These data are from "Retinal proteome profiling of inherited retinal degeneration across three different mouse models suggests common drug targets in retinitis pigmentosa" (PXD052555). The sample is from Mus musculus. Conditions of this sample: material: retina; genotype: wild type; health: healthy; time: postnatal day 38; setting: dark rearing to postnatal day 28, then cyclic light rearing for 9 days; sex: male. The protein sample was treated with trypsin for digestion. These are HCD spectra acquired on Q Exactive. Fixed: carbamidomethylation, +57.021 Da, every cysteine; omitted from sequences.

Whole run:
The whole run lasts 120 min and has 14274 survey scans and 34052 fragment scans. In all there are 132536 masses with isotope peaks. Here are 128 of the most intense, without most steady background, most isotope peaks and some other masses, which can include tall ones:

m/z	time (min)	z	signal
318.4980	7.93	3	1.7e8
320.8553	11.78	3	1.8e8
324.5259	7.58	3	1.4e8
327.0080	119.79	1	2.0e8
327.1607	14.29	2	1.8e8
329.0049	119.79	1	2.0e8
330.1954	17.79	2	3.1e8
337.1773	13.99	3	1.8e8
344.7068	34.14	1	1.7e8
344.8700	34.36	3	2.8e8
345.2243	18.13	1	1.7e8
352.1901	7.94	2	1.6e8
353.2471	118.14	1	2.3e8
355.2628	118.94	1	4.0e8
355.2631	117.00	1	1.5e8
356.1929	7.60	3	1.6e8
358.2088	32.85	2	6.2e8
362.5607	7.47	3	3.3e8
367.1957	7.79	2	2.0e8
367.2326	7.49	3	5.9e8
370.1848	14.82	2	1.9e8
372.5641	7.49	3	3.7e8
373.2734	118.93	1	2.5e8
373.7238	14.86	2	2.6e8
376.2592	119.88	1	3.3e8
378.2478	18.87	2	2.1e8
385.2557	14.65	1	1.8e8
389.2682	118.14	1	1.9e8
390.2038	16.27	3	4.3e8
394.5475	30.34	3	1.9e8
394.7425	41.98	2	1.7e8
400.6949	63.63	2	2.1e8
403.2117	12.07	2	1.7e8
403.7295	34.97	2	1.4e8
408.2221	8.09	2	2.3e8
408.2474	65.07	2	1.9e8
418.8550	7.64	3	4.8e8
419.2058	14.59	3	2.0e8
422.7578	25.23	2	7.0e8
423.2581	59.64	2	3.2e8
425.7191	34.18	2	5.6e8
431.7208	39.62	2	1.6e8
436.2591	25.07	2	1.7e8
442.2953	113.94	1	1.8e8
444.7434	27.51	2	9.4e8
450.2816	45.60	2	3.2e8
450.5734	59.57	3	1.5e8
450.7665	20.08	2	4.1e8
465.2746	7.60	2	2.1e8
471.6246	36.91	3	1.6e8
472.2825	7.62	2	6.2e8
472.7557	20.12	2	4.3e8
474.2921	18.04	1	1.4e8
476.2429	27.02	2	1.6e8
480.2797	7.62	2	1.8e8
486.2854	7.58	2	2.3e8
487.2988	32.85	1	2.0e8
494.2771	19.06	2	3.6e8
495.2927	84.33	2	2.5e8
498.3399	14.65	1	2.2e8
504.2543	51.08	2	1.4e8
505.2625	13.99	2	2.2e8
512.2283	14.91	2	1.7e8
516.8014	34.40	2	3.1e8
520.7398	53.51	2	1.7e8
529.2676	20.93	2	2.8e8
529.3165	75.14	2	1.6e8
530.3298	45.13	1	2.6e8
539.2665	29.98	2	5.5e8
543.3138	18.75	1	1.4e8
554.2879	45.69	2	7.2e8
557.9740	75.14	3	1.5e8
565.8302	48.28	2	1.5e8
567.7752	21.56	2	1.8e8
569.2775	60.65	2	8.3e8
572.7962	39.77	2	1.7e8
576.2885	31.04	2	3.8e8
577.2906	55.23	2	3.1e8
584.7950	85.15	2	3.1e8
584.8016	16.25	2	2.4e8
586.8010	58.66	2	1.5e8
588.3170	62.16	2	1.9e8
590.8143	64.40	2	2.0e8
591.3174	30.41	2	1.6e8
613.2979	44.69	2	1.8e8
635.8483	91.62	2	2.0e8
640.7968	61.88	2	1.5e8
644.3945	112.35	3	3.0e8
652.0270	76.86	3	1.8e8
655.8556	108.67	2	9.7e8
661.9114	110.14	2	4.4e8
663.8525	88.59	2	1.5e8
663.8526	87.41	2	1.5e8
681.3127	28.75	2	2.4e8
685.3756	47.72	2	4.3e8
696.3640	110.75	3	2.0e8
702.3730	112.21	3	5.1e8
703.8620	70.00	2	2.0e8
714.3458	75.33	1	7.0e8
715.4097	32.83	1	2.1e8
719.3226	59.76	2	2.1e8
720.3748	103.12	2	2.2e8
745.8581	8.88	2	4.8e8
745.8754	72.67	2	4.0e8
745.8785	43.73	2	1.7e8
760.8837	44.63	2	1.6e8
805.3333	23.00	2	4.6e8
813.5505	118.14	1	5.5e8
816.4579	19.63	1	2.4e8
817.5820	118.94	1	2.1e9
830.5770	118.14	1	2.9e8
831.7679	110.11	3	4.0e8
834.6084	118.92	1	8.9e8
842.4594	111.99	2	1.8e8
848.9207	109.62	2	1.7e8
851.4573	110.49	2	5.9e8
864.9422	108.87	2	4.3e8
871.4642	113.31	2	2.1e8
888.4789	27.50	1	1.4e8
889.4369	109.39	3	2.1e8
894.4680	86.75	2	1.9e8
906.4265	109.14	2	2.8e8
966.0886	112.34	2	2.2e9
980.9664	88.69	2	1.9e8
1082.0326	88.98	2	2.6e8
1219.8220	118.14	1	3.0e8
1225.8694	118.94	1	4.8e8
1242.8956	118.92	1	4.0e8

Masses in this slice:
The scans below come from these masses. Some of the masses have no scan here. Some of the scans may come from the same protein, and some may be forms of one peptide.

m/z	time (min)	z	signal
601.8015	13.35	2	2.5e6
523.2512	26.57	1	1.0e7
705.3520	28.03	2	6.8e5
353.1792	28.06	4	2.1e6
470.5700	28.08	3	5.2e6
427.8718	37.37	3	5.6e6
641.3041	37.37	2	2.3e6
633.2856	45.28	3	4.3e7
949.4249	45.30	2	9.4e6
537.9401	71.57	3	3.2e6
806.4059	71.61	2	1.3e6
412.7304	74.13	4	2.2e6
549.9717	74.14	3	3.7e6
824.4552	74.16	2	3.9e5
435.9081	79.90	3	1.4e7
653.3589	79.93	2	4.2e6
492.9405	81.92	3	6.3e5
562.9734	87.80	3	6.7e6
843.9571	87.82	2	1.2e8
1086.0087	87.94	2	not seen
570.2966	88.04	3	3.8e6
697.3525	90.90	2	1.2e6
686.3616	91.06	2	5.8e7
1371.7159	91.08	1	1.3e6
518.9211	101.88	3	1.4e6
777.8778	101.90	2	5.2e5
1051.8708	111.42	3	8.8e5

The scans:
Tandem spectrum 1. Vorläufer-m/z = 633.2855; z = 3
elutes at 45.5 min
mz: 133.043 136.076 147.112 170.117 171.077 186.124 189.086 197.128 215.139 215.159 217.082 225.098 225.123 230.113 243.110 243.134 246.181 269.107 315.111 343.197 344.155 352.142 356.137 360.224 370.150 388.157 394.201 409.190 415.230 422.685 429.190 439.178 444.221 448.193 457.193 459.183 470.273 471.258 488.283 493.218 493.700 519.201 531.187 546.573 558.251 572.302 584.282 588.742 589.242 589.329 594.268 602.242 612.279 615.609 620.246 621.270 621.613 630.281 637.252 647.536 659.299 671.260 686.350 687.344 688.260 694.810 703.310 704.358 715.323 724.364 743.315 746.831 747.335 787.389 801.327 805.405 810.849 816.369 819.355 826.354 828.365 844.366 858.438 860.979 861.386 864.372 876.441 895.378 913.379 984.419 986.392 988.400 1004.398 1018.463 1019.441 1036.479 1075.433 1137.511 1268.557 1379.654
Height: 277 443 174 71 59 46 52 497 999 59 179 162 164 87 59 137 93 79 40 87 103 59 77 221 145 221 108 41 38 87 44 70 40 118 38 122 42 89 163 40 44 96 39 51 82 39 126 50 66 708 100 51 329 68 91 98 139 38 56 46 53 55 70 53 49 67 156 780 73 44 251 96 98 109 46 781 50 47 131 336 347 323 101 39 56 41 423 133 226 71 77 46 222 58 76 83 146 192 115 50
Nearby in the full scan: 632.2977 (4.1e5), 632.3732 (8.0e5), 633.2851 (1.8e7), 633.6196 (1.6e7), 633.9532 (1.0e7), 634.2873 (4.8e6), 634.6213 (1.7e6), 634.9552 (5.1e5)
Potential peptides:
1. EIYSHMTCATDTQNVK (near certain)
Marked peaks:
immonium C(cam) 133.043
immonium Y 136.076
y1+ 147.112
int. TD-CO 189.086
a2+ 215.139
int. TD 217.082
int. SH 225.098
b2-H2O+ 225.123
int. TQ 230.113
int. QN 243.110
b2+ 243.134
y2+ 246.181
int. HM 269.107
y3-NH3+ 343.197
int. TQN 344.155
int. SHM 356.137
y3+ 360.224
y7-H2O++ 394.201
b7-H2O++ 422.685
int. DTQN 459.183
y4-H2O+ 470.273
y4-NH3+ 471.258
y4+ 488.283
int. YSHM 519.201
y5-NH3+ 572.302
b10-H2O++ 588.742
b10-H2O++ isotope 589.242
y5+ 589.329
b5-H2O+ 612.279
b5+ 630.281
y6-H2O+ 686.350
y12-NH3++ 694.810
y12++ 703.310
y6+ 704.358
b6-H2O+ 743.315
y13++ 746.831
y13++ isotope 747.335
y7-H2O+ 787.389
y7+ 805.405
y14-H2O++ 819.355
y14++ 828.365
b7-H2O+ 844.366
y8-H2O+ 858.438
y8+ 876.441
b8-H2O+ 1004.398
y9-H2O+ 1018.463
y9-NH3+ 1019.441
y9+ 1036.479
b9-H2O+ 1075.433
y10+ 1137.511
y11+ 1268.557

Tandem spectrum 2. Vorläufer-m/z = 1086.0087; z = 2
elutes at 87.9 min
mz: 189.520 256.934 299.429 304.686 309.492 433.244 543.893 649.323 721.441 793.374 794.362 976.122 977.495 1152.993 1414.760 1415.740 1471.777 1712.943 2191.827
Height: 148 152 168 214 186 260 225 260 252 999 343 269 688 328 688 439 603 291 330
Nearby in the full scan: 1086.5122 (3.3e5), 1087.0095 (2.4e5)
Potential peptides:
1. SFCSM[+15.9949]AGPNLIAIGSSESAQK (very likely)
Marked peaks:
y4+ 433.244
y6+ 649.323
y8+ 793.374
y10+ 977.495
y14+ 1414.760
y15+ 1471.777

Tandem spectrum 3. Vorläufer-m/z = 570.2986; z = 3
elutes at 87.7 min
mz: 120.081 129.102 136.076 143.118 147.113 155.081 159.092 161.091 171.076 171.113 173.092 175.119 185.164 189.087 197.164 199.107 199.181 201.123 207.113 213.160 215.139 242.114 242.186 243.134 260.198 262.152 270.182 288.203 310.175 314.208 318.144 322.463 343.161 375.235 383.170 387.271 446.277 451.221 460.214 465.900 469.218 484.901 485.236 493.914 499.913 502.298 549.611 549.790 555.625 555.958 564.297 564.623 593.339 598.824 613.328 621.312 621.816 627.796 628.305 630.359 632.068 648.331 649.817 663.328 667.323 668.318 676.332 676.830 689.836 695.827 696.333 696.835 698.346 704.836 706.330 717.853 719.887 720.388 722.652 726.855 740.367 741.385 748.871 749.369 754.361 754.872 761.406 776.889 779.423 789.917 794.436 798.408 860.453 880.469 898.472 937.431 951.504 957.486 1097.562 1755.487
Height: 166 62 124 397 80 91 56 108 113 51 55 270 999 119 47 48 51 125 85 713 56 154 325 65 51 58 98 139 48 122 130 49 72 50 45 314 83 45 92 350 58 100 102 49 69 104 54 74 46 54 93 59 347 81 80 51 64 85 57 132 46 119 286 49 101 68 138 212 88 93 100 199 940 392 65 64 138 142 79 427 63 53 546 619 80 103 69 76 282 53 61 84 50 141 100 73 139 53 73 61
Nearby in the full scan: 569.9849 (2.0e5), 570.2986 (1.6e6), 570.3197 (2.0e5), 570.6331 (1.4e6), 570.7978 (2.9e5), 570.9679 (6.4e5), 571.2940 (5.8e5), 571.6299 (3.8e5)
Potential peptides: none found

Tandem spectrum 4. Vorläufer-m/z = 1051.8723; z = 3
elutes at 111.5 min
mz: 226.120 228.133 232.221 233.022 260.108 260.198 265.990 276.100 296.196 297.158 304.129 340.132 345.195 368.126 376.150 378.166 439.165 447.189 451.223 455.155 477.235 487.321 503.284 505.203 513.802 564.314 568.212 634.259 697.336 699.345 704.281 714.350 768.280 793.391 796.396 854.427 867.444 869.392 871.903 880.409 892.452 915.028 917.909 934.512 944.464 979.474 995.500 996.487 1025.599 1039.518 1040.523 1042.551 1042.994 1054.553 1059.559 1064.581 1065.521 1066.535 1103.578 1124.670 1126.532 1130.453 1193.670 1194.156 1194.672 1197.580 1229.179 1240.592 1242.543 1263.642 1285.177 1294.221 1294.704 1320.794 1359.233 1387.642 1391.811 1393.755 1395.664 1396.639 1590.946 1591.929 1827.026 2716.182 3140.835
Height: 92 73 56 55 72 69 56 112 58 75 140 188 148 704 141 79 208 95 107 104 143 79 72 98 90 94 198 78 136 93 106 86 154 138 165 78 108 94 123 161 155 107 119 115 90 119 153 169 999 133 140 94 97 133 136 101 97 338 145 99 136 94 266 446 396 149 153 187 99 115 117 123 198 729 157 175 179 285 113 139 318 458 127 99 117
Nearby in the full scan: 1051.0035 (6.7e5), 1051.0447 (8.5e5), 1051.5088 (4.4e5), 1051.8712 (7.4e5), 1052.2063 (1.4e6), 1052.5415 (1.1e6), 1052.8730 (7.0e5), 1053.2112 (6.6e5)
Potential peptides:
1. M[+15.9949]GYAEEAPYDAIHVGAAAPVVPQALIDQLK (very likely)
Marked peaks:
int. VGA 228.133
y2+ 260.198
int. PVV 296.196
int. PQA 297.158
b3-CH4SO+ 304.129
a3+ 340.132
b3+ 368.126
int. PYD 376.150
b4+ 439.165
int. APYD 447.189
y4+ 503.284
b5+ 568.212
int. PYDAIH 697.336
b7+ 768.280
y9+ 1025.599
y10+ 1124.670
y23++ 1193.670
y24++ 1229.179
y25-NH3++ 1285.177
y12+ 1320.794
y13+ 1391.811
y27++ 1393.755
y16+ 1590.946
y18+ 1827.026

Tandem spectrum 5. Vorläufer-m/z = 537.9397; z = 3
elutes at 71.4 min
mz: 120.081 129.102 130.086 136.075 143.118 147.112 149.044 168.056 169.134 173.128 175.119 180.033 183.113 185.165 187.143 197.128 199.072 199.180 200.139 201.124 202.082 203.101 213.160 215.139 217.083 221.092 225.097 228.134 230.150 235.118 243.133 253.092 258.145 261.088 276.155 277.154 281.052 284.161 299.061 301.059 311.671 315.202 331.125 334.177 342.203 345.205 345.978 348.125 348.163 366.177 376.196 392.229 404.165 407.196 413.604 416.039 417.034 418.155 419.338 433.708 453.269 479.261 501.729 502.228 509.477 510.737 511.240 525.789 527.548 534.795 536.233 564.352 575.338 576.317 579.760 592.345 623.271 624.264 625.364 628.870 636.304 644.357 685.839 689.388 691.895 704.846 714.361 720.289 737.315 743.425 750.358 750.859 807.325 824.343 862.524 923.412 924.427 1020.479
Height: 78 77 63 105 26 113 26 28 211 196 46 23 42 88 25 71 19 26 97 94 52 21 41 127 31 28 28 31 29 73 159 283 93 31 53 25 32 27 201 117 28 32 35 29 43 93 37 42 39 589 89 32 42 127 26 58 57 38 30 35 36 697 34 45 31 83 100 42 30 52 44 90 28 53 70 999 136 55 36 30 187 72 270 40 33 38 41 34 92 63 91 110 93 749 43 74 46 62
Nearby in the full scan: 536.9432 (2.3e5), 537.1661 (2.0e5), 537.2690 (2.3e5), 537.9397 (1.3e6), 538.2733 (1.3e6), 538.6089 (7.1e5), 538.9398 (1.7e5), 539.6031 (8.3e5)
Potential peptides:
1. DHLLIPVSNSEMEK (near certain)
Marked peaks:
y1-H2O+ 129.102
y1-NH3+ 130.086
y1+ 147.112
int. PV-CO 169.134
int. PV 197.128
int. SE-H2O 199.072
int. SN 202.082
int. SE 217.083
a2+ 225.097
b2+ 253.092
y2-H2O+ 258.145
int. EM 261.088
y2+ 276.155
int. PVS 284.161
int. NSE 331.125
b6++ 345.205
int. SEM 348.125
b3-H2O+ 348.163
b3+ 366.177
y7-NH3++ 404.165
y3+ 407.196
int. SNSE 418.155
b4+ 479.261
y9-H2O++ 501.729
y9-NH3++ 502.228
y9++ 510.737
y9++ isotope 511.240
y4+ 536.233
a5+ 564.352
b5+ 592.345
y5+ 623.271
y6-NH3+ 720.289
y6+ 737.315
y7-NH3+ 807.325
y7+ 824.343
y8+ 923.412

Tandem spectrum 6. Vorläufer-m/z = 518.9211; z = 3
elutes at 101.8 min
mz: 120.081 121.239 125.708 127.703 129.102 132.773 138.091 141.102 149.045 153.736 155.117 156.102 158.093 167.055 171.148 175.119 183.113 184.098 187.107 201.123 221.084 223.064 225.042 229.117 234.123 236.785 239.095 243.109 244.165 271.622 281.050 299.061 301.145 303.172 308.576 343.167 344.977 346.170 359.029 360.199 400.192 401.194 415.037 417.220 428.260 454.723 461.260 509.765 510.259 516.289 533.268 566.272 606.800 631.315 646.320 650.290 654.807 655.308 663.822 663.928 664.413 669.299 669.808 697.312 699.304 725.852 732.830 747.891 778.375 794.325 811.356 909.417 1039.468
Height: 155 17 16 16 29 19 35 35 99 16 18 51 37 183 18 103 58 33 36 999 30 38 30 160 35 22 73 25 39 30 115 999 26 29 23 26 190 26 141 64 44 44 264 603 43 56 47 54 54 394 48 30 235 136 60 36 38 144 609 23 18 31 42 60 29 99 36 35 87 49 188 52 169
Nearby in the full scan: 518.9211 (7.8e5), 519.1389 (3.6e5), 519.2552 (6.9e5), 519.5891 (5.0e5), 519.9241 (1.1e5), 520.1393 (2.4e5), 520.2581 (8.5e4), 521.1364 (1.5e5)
Potential peptides:
1. DLNFRMFDVGGQR (near certain)
Marked peaks:
immonium F 120.081
y1-NH3+ 158.093
y1+ 175.119
a2+ 201.123
b2+ 229.117
int. GGQ 243.109
y3+ 360.199
y4-NH3+ 400.192
y4+ 417.220
y5+ 516.289
y9++ 533.268
y10++ 606.800
y6+ 631.315
y11-H2O++ 654.807
y11-NH3++ 655.308
y11++ 663.822
y7+ 778.375
y8+ 909.417
b8+ 1039.468

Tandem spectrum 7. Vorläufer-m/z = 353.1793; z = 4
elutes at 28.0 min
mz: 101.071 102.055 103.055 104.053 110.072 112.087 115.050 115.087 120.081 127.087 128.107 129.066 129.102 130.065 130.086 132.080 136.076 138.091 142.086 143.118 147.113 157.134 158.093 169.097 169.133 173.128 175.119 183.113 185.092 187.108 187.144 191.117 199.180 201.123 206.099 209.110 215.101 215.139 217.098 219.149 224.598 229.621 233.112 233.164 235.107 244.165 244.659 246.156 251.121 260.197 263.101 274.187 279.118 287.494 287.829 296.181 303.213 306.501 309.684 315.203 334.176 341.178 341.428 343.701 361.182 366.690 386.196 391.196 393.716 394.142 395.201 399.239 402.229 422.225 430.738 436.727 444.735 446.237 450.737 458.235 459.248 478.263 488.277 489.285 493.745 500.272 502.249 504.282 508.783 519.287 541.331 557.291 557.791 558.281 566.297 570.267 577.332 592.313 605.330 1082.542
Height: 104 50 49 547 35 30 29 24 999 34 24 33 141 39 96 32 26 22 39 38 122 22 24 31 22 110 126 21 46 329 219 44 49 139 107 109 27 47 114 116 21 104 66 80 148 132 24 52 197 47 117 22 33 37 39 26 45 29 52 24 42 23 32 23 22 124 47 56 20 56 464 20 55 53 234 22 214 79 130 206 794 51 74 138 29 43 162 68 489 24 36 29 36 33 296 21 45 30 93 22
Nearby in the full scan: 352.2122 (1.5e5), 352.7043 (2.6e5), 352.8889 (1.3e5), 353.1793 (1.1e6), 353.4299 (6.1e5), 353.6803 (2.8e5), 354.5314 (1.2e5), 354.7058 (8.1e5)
Potential peptides:
1. MFDVGGQRSERK (near certain)
Marked peaks:
immonium Q 101.071
immonium E 102.055
immonium M 104.053
immonium R-NH3 112.087
int. GG 115.050
immonium F 120.081
y1-H2O+ 129.102
y1-NH3+ 130.086
y1+ 147.113
int. DV-CO 187.108
int. DV 215.101
int. FD-CO 235.107
a2+ 251.121
int. FD 263.101
b2+ 279.118
y7+++ 287.494
y7+++ isotope 287.829
y2+ 303.213
y8+++ 306.501
y6-NH3++ 393.716
b3+ 394.142
y6++ 402.229
y7-NH3++ 422.225
y7++ 430.738
y8-NH3++ 450.737
y8++ 459.248
y9-NH3++ 500.272
y9++ 508.783
y4+ 519.287
y10-H2O++ 557.291
y10-H2O++ isotope 557.791
y10++ 566.297

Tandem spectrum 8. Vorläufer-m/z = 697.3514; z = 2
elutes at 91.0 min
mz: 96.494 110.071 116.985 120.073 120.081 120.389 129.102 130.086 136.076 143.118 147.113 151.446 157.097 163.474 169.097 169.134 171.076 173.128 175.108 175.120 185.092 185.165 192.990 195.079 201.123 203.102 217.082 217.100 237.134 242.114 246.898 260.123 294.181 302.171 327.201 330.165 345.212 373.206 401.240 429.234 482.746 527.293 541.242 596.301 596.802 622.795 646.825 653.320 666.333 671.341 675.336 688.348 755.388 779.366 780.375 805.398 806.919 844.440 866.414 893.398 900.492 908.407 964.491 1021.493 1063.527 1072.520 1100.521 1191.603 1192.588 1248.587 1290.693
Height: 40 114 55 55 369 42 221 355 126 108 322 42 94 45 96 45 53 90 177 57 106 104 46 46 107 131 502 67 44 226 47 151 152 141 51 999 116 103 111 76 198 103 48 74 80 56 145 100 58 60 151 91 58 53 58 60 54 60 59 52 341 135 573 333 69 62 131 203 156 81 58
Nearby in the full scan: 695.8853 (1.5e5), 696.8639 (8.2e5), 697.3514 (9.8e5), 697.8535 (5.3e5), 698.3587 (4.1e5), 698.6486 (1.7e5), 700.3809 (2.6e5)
Potential peptides:
1. TTGIIETQFSFK, carrying a sodium ion in place of a proton (+21.982 Da) at an undetermined site (very likely)
Marked peaks:
immonium F 120.081
y1-H2O+ 129.102
y1-NH3+ 130.086
y1+ 147.113
a2+ 175.108
b2-H2O+ 185.092
b2+ 203.102
b3-H2O+ 242.114
b3+ 260.123
y2+ 294.181
a4+ 345.212
b4+ 373.206
y10++ 596.301
y10++ isotope 596.802
y11++ 646.825
precursor-H2O++ 688.348
b8+ 866.414
y7+ 908.407
y8+ 1021.493
a10+ 1072.520
b10+ 1100.521
y10+ 1191.603

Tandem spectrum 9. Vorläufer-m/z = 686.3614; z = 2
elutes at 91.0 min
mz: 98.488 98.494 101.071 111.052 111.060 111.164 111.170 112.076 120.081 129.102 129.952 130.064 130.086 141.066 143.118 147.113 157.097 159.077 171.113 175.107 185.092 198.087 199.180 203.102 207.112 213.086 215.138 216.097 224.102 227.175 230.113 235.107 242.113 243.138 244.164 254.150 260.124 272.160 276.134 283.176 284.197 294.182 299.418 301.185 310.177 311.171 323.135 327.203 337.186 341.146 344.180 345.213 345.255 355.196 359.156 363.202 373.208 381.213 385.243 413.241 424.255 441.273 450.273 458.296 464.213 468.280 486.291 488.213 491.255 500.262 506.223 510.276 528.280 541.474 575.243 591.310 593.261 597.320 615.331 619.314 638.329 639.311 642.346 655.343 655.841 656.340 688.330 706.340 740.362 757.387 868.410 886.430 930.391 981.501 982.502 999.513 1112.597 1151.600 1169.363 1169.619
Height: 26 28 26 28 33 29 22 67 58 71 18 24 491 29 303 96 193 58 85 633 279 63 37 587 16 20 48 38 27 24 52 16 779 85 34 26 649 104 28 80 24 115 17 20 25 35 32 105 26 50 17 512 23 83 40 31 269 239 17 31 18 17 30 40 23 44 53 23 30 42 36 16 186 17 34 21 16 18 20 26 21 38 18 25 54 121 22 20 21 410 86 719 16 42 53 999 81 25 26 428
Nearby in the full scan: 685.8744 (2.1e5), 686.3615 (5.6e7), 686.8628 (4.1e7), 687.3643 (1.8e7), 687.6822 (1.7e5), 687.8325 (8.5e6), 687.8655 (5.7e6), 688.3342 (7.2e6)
Against scan 8, the neutral mass is about 21.98 Da lighter. The peaks in common include that scan's b2+, b3+, b4+, y1+ and y2+. Shifted by that mass: scan 8's y7+ to 886.430, y8+ to 999.513, y10+ to 1169.619.
Potential peptides:
1. TTGIIETQFSFK (near certain)
Marked peaks:
immonium Q 101.071
immonium F 120.081
y1-H2O+ 129.102
y1-NH3+ 130.086
int. TG-H2O 141.066
int. GI-CO 143.118
y1+ 147.113
int. TG 159.077
int. GI 171.113
a2+ 175.107
b2-H2O+ 185.092
int. II-CO 199.180
b2+ 203.102
int. FS-CO 207.112
int. II 227.175
int. TQ 230.113
int. FS 235.107
b3-H2O+ 242.113
int. TGI-H2O 254.150
b3+ 260.124
int. TGI 272.160
int. QF 276.134
int. GII 284.197
y2+ 294.182
int. ETQ-H2O 341.146
int. IET 344.180
a4+ 345.213
b4-H2O+ 355.196
int. ETQ 359.156
y3-H2O+ 363.202
b4+ 373.208
y3+ 381.213
int. TGII 385.243
int. GIIE 413.241
a5+ 458.296
int. TQFS 464.213
b5-H2O+ 468.280
b5+ 486.291
y8-H2O++ 491.255
y8++ 500.262
int. ETQF 506.223
y4-H2O+ 510.276
y4+ 528.280
b6-H2O+ 597.320
b6+ 615.331
y5-H2O+ 638.329
y5-NH3+ 639.311
y5+ 656.340
y6-NH3+ 740.362
y6+ 757.387
y7+ 886.430
y8-H2O+ 981.501
y8+ 999.513
y9+ 1112.597
y10-H2O+ 1151.600
y10+ 1169.619

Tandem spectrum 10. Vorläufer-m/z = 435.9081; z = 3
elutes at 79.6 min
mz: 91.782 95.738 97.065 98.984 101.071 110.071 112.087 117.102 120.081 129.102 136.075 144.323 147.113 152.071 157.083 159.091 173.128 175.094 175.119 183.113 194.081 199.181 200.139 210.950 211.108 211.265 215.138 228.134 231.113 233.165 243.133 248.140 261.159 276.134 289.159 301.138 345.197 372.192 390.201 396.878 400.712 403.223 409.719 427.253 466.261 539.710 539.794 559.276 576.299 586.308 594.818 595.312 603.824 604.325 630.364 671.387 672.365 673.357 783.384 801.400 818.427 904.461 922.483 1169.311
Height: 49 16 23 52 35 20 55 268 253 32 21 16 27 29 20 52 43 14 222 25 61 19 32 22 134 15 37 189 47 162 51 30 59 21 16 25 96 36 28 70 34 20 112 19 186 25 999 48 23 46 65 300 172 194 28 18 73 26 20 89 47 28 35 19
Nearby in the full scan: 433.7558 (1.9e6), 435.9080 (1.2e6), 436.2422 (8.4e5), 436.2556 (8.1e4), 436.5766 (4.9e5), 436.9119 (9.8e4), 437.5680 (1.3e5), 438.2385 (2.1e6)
Potential peptides:
1. VQFLELNMRR (near certain)
Marked peaks:
immonium Q 101.071
immonium R-NH3 112.087
immonium F 120.081
y1+ 175.119
a2+ 200.139
b2-NH3+ 211.108
int. LE-CO 215.138
b2+ 228.134
int. FL-CO 233.165
int. LE 243.133
int. QF-CO 248.140
int. FL 261.159
int. QF 276.134
y5++ 345.197
int. FLE-H2O 372.192
int. FLE 390.201
y6-H2O++ 400.712
y6++ 409.719
y7++ 466.261
y8++ 539.794
y4-NH3+ 559.276
y4+ 576.299
y9-H2O++ 594.818
y9-NH3++ 595.312
y9++ 603.824
y9++ isotope 604.325
y5-NH3+ 672.365
y6-NH3+ 801.400
y6+ 818.427

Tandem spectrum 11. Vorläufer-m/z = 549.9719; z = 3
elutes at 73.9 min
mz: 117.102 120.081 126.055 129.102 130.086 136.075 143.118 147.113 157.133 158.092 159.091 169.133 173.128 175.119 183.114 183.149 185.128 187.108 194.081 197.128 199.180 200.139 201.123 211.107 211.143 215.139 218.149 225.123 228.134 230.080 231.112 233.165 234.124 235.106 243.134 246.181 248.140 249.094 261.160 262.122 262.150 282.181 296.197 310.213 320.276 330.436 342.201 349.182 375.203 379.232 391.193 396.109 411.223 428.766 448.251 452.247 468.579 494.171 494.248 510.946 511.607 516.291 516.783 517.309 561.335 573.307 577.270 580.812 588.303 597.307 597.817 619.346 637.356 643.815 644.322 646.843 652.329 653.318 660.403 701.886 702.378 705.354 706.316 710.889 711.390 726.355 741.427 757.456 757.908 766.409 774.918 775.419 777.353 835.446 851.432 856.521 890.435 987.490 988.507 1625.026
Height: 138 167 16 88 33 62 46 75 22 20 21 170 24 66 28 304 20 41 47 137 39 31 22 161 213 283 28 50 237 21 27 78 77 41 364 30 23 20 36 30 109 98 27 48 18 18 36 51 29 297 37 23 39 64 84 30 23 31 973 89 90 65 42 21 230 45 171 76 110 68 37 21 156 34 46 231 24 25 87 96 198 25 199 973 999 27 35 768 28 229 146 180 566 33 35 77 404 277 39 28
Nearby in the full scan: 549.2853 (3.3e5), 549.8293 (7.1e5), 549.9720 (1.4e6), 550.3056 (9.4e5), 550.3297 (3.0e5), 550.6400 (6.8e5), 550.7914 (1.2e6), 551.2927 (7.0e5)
Relative to scan 10, this peptide measures about 342.19 Da heavier. The peaks in common include that scan's b2+. Shifted by that mass, divided by the ion's charge: scan 10's y1+ to 517.309 (y4+ here), y5++ to 516.291 (y8++ here), y6++ to 580.812 (y9++ here), y7++ to 637.356 (y10++ here), y8++ to 710.889 (y11++ here).
Potential peptides:
1. VQFLELNMRRDVK (near certain)
Marked peaks:
immonium F 120.081
y1-H2O+ 129.102
y1-NH3+ 130.086
y1+ 147.113
a2+ 200.139
b2-NH3+ 211.107
b2+ 228.134
y2+ 246.181
b3+ 375.203
y8++ 516.291
y4+ 517.309
y9++ 580.812
y10++ 637.356
y11-H2O++ 701.886
y11-NH3++ 702.378
y11++ 710.889
y11++ isotope 711.390
y12-NH3++ 766.409
y12++ 774.918
y12++ isotope 775.419
Probably mixed in: EIVPVLVSSR [z=2] - y1+ 175.119, b2+ 243.134, y2+ 262.150, b3+ 342.201, y3+ 349.182, y4+ 448.251, y5+ 561.335, y6+ 660.403, y7+ 757.456, y8+ 856.521

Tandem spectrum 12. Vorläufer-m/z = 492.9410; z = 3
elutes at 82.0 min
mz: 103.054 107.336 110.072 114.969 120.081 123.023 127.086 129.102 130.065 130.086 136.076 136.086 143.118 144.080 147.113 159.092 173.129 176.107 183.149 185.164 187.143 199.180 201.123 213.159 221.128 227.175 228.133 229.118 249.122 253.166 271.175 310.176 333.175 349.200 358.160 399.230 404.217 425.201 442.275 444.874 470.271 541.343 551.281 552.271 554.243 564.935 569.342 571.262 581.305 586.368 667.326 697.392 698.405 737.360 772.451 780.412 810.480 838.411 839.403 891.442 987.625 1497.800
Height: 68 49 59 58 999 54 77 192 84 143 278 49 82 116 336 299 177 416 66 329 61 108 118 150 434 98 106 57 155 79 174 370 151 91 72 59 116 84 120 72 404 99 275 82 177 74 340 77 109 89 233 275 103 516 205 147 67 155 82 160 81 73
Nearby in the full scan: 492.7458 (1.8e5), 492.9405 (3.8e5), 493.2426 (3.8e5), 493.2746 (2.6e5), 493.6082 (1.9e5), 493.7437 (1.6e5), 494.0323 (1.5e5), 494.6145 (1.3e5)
Potential peptides:
1. LREAVQLLEDYK (near certain)
Marked peaks:
b2-NH3++ 127.086
y1-H2O+ 129.102
y1-NH3+ 130.086
immonium Y 136.076
y1+ 147.113
b2-NH3+ 253.166
y2+ 310.176
b6++ 349.200
int. LED 358.160
b3+ 399.230
y3+ 425.201
a4+ 442.275
b4+ 470.271
a5+ 541.343
y4+ 554.243
b5+ 569.342
y5+ 667.326
b6+ 697.392
y6+ 780.412
b7+ 810.480
y7-NH3+ 891.442

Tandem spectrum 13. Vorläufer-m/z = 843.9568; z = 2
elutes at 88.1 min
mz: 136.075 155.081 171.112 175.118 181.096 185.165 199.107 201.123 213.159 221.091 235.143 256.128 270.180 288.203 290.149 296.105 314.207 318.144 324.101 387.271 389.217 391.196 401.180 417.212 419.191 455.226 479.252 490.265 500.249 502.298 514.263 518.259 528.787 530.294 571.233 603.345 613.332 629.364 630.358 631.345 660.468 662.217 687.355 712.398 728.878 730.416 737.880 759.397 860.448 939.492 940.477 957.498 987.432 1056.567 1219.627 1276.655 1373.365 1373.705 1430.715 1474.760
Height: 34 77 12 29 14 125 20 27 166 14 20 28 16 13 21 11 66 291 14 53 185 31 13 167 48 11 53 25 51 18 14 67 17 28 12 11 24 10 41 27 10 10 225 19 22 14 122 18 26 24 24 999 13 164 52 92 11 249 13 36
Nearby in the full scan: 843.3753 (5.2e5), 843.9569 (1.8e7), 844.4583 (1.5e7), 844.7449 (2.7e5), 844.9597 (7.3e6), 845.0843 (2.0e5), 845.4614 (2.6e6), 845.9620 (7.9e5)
Potential peptides:
1. LVTPGYVPTEQDVLR (near certain)
Marked peaks:
immonium Y 136.075
int. PG 155.081
int. TP-CO 171.112
y1+ 175.118
int. TP-H2O 181.096
a2+ 185.165
int. TP 199.107
int. VT 201.123
b2+ 213.159
int. GY 221.091
int. TPG 256.128
y2+ 288.203
b3+ 314.207
int. PGY 318.144
y3+ 387.271
int. PGYV 417.212
int. TPGY 419.191
y8++ 479.252
y4+ 502.298
int. PGYVP 514.263
y9++ 528.787
int. PTEQD 571.233
a6+ 603.345
b6-H2O+ 613.332
y5+ 630.358
b6+ 631.345
y12++ 687.355
b7-H2O+ 712.398
y13-H2O++ 728.878
b7+ 730.416
y13++ 737.880
y6+ 759.397
y7+ 860.448
y8-H2O+ 939.492
y8-NH3+ 940.477
y8+ 957.498
y9+ 1056.567
y10+ 1219.627
y11+ 1276.655
y12+ 1373.705
y13+ 1474.760

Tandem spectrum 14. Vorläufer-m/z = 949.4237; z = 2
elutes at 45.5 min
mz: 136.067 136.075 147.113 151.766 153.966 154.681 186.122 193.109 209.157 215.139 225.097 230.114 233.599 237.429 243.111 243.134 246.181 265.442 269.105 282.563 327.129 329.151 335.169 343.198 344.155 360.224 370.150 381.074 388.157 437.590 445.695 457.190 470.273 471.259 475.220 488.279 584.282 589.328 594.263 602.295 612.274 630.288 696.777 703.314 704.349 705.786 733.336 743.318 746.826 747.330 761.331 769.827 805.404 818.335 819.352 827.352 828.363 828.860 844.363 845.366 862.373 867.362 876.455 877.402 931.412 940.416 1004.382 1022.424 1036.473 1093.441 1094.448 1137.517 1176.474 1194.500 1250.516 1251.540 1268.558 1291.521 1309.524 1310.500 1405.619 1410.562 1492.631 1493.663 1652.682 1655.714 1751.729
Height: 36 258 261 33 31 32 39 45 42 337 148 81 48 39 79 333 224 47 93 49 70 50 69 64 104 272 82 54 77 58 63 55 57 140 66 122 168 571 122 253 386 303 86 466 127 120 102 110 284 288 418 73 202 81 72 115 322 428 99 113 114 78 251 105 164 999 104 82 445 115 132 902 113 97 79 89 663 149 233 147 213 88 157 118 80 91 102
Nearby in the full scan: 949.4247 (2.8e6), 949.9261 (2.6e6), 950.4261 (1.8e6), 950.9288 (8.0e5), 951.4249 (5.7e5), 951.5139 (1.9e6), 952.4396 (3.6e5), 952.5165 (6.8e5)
The same neutral mass as scan 1, in a different charge state and at about the same time. The peaks in common include scan 1's y7+, y8+, y9+, y10+, y11+, y12++, y13++ and y14++.
Potential peptides:
1. EIYSHMTCATDTQNVK (near certain)
Marked peaks:
immonium Y 136.075
y1+ 147.113
a2+ 215.139
int. SH 225.097
int. TQ 230.114
int. QN 243.111
b2+ 243.134
y2+ 246.181
int. HM 269.105
y3-NH3+ 343.198
int. TQN 344.155
y3+ 360.224
y4-H2O+ 470.273
y4-NH3+ 471.259
b4-H2O+ 475.220
y4+ 488.279
y5+ 589.328
a5+ 602.295
b5-H2O+ 612.274
b5+ 630.288
b12-H2O++ 696.777
y12++ 703.314
y6+ 704.349
b12++ 705.786
a6+ 733.336
b6-H2O+ 743.318
y13++ 746.826
y13++ isotope 747.330
b6+ 761.331
b13++ 769.827
y7+ 805.404
b14-NH3++ 818.335
y14-H2O++ 819.352
y14++ 828.363
y14++ isotope 828.860
b7-H2O+ 844.363
b7+ 862.373
b15-H2O++ 867.362
y8+ 876.455
precursor-H2O++ 940.416
b8-H2O+ 1004.382
y9+ 1036.473
b9+ 1093.441
b9+ isotope 1094.448
y10+ 1137.517
b10-H2O+ 1176.474
b10+ 1194.500
y11-NH3+ 1251.540
y11+ 1268.558
b11-H2O+ 1291.521
b11+ 1309.524
y12+ 1405.619
b12+ 1410.562
y13+ 1492.631
b14+ 1652.682
y14+ 1655.714
b15+ 1751.729

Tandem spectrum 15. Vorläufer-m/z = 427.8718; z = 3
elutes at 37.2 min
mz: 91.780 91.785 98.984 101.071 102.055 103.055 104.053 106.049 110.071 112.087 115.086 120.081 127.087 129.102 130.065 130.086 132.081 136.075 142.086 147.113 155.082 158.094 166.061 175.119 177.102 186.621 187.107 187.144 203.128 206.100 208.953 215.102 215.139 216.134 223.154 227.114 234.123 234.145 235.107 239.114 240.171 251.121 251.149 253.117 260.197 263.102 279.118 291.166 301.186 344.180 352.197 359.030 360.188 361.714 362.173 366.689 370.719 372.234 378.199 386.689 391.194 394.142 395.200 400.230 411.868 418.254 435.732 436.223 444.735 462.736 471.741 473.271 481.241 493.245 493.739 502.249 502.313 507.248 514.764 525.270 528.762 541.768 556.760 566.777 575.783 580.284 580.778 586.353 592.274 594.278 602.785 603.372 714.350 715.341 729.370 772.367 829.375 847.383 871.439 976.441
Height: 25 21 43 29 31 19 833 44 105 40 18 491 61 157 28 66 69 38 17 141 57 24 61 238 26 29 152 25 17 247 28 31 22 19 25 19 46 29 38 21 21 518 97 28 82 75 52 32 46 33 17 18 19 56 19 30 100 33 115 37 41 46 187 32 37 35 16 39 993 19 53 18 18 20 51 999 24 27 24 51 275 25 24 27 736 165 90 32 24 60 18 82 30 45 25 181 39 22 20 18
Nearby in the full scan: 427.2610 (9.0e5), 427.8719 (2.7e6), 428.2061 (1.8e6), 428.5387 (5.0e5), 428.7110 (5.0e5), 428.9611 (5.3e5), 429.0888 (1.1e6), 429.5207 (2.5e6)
Compared with scan 7, the neutral mass is about 128.09 Da lighter. The peaks in common include scan 7's b2+ and b3+. Shifted by that mass, divided by the ion's charge: that scan's y2+ to 175.119 (y1+ here), y4+ to 391.194 (y3+ here), y7++ to 366.689 (y6++ here), y8++ to 395.200 (y7++ here), y9++ to 444.735 (y8++ here).
Potential peptides:
1. MFDVGGQRSER (near certain)
Marked peaks:
immonium Q 101.071
immonium E 102.055
immonium M 104.053
immonium R-NH3 112.087
immonium F 120.081
y1-NH3+ 158.094
y1+ 175.119
int. DV-CO 187.107
int. DV 215.102
int. FD-CO 235.107
a2+ 251.121
int. FD 263.102
b2+ 279.118
int. FDV 362.173
y6++ 366.689
y7-NH3++ 386.689
y3+ 391.194
b3+ 394.142
y7++ 395.200
y8-H2O++ 435.732
y8-NH3++ 436.223
y8++ 444.735
y9-H2O++ 493.245
y9-NH3++ 493.739
y9++ 502.249
y10-H2O++ 566.777
y10++ 575.783
y6-NH3+ 715.341
y7-NH3+ 772.367
y8-NH3+ 871.439

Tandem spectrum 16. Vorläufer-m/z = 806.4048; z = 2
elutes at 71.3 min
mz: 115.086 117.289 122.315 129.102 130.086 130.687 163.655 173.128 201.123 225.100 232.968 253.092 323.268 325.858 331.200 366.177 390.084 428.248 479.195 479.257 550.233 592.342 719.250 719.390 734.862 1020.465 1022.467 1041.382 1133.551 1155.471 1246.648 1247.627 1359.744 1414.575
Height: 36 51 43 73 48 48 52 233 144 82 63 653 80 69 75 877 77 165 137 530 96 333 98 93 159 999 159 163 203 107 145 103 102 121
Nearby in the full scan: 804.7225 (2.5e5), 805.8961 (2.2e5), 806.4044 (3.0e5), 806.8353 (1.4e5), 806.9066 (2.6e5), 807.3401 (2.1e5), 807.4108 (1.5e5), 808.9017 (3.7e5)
The same neutral mass as scan 5, at another charge and at about the same time. The peaks in common include that scan's b2+, b3+, b4+ and b5+.
Potential peptides:
1. DHLLIPVSNSEMEK (very likely)
Marked peaks:
y1-H2O+ 129.102
y1-NH3+ 130.086
a2+ 225.100
b2+ 253.092
b3+ 366.177
b4+ 479.257
b5+ 592.342
y9+ 1020.465
y10+ 1133.551
y11+ 1246.648

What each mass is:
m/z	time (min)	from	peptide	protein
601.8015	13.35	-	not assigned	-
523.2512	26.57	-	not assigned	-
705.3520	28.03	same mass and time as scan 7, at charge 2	MFDVGGQRSERK	Gnat1 (or a close relative)
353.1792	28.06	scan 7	MFDVGGQRSERK	Gnat1 (or a close relative)
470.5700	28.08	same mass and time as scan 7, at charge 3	MFDVGGQRSERK	Gnat1 (or a close relative)
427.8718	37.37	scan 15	MFDVGGQRSER	Gnat1 (or a close relative)
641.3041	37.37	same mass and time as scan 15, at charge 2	MFDVGGQRSER	Gnat1 (or a close relative)
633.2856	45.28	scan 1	EIYSHMTCATDTQNVK	Gnat1 (or a close relative)
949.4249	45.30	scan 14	EIYSHMTCATDTQNVK	Gnat1 (or a close relative)
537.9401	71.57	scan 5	DHLLIPVSNSEMEK	Ddah1
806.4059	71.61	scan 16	DHLLIPVSNSEMEK	Ddah1
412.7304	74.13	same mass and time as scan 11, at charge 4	VQFLELNMRRDVK	Gnat1
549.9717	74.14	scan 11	VQFLELNMRRDVK	Gnat1
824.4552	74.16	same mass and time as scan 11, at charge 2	VQFLELNMRRDVK	Gnat1
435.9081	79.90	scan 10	VQFLELNMRR	Gnat1
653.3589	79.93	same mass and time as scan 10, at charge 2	VQFLELNMRR	Gnat1
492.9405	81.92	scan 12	LREAVQLLEDYK	Sfxn5
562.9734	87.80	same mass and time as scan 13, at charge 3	LVTPGYVPTEQDVLR	Gnat1
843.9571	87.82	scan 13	LVTPGYVPTEQDVLR	Gnat1
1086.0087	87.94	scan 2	SFCSM[+15.9949]AGPNLIAIGSSESAQK	Ddah1
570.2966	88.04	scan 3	not assigned	-
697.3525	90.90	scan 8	TTGIIETQFSFK with a sodium ion in place of a proton (+21.982 Da); the site is not settled	Gnat1 (or a close relative)
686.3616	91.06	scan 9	TTGIIETQFSFK	Gnat1 (or a close relative)
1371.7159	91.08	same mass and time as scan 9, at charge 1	TTGIIETQFSFK	Gnat1 (or a close relative)
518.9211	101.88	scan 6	DLNFRMFDVGGQR	Gnat1 (or a close relative)
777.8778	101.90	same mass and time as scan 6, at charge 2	DLNFRMFDVGGQR	Gnat1 (or a close relative)
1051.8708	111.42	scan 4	M[+15.9949]GYAEEAPYDAIHVGAAAPVVPQALIDQLK	Pcmt1

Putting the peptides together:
- Scans 1, 6, 7, 8, 9, 10, 11, 13, 14 and 15: 8 peptides of Guanine nucleotide-binding protein G(t) subunit alpha-1 (Gnat1, P20612). These scans cover residues 158-172, 177-205 and 301-329 of its 350 residues. 5 of the peptides could also come from a close relative.
- Scans 2, 5 and 16: 2 peptides of N(G),N(G)-dimethylarginine dimethylaminohydrolase 1 (Ddah1, Q9CWS0). These scans cover residues 176-196 and 254-267 of its 285 residues.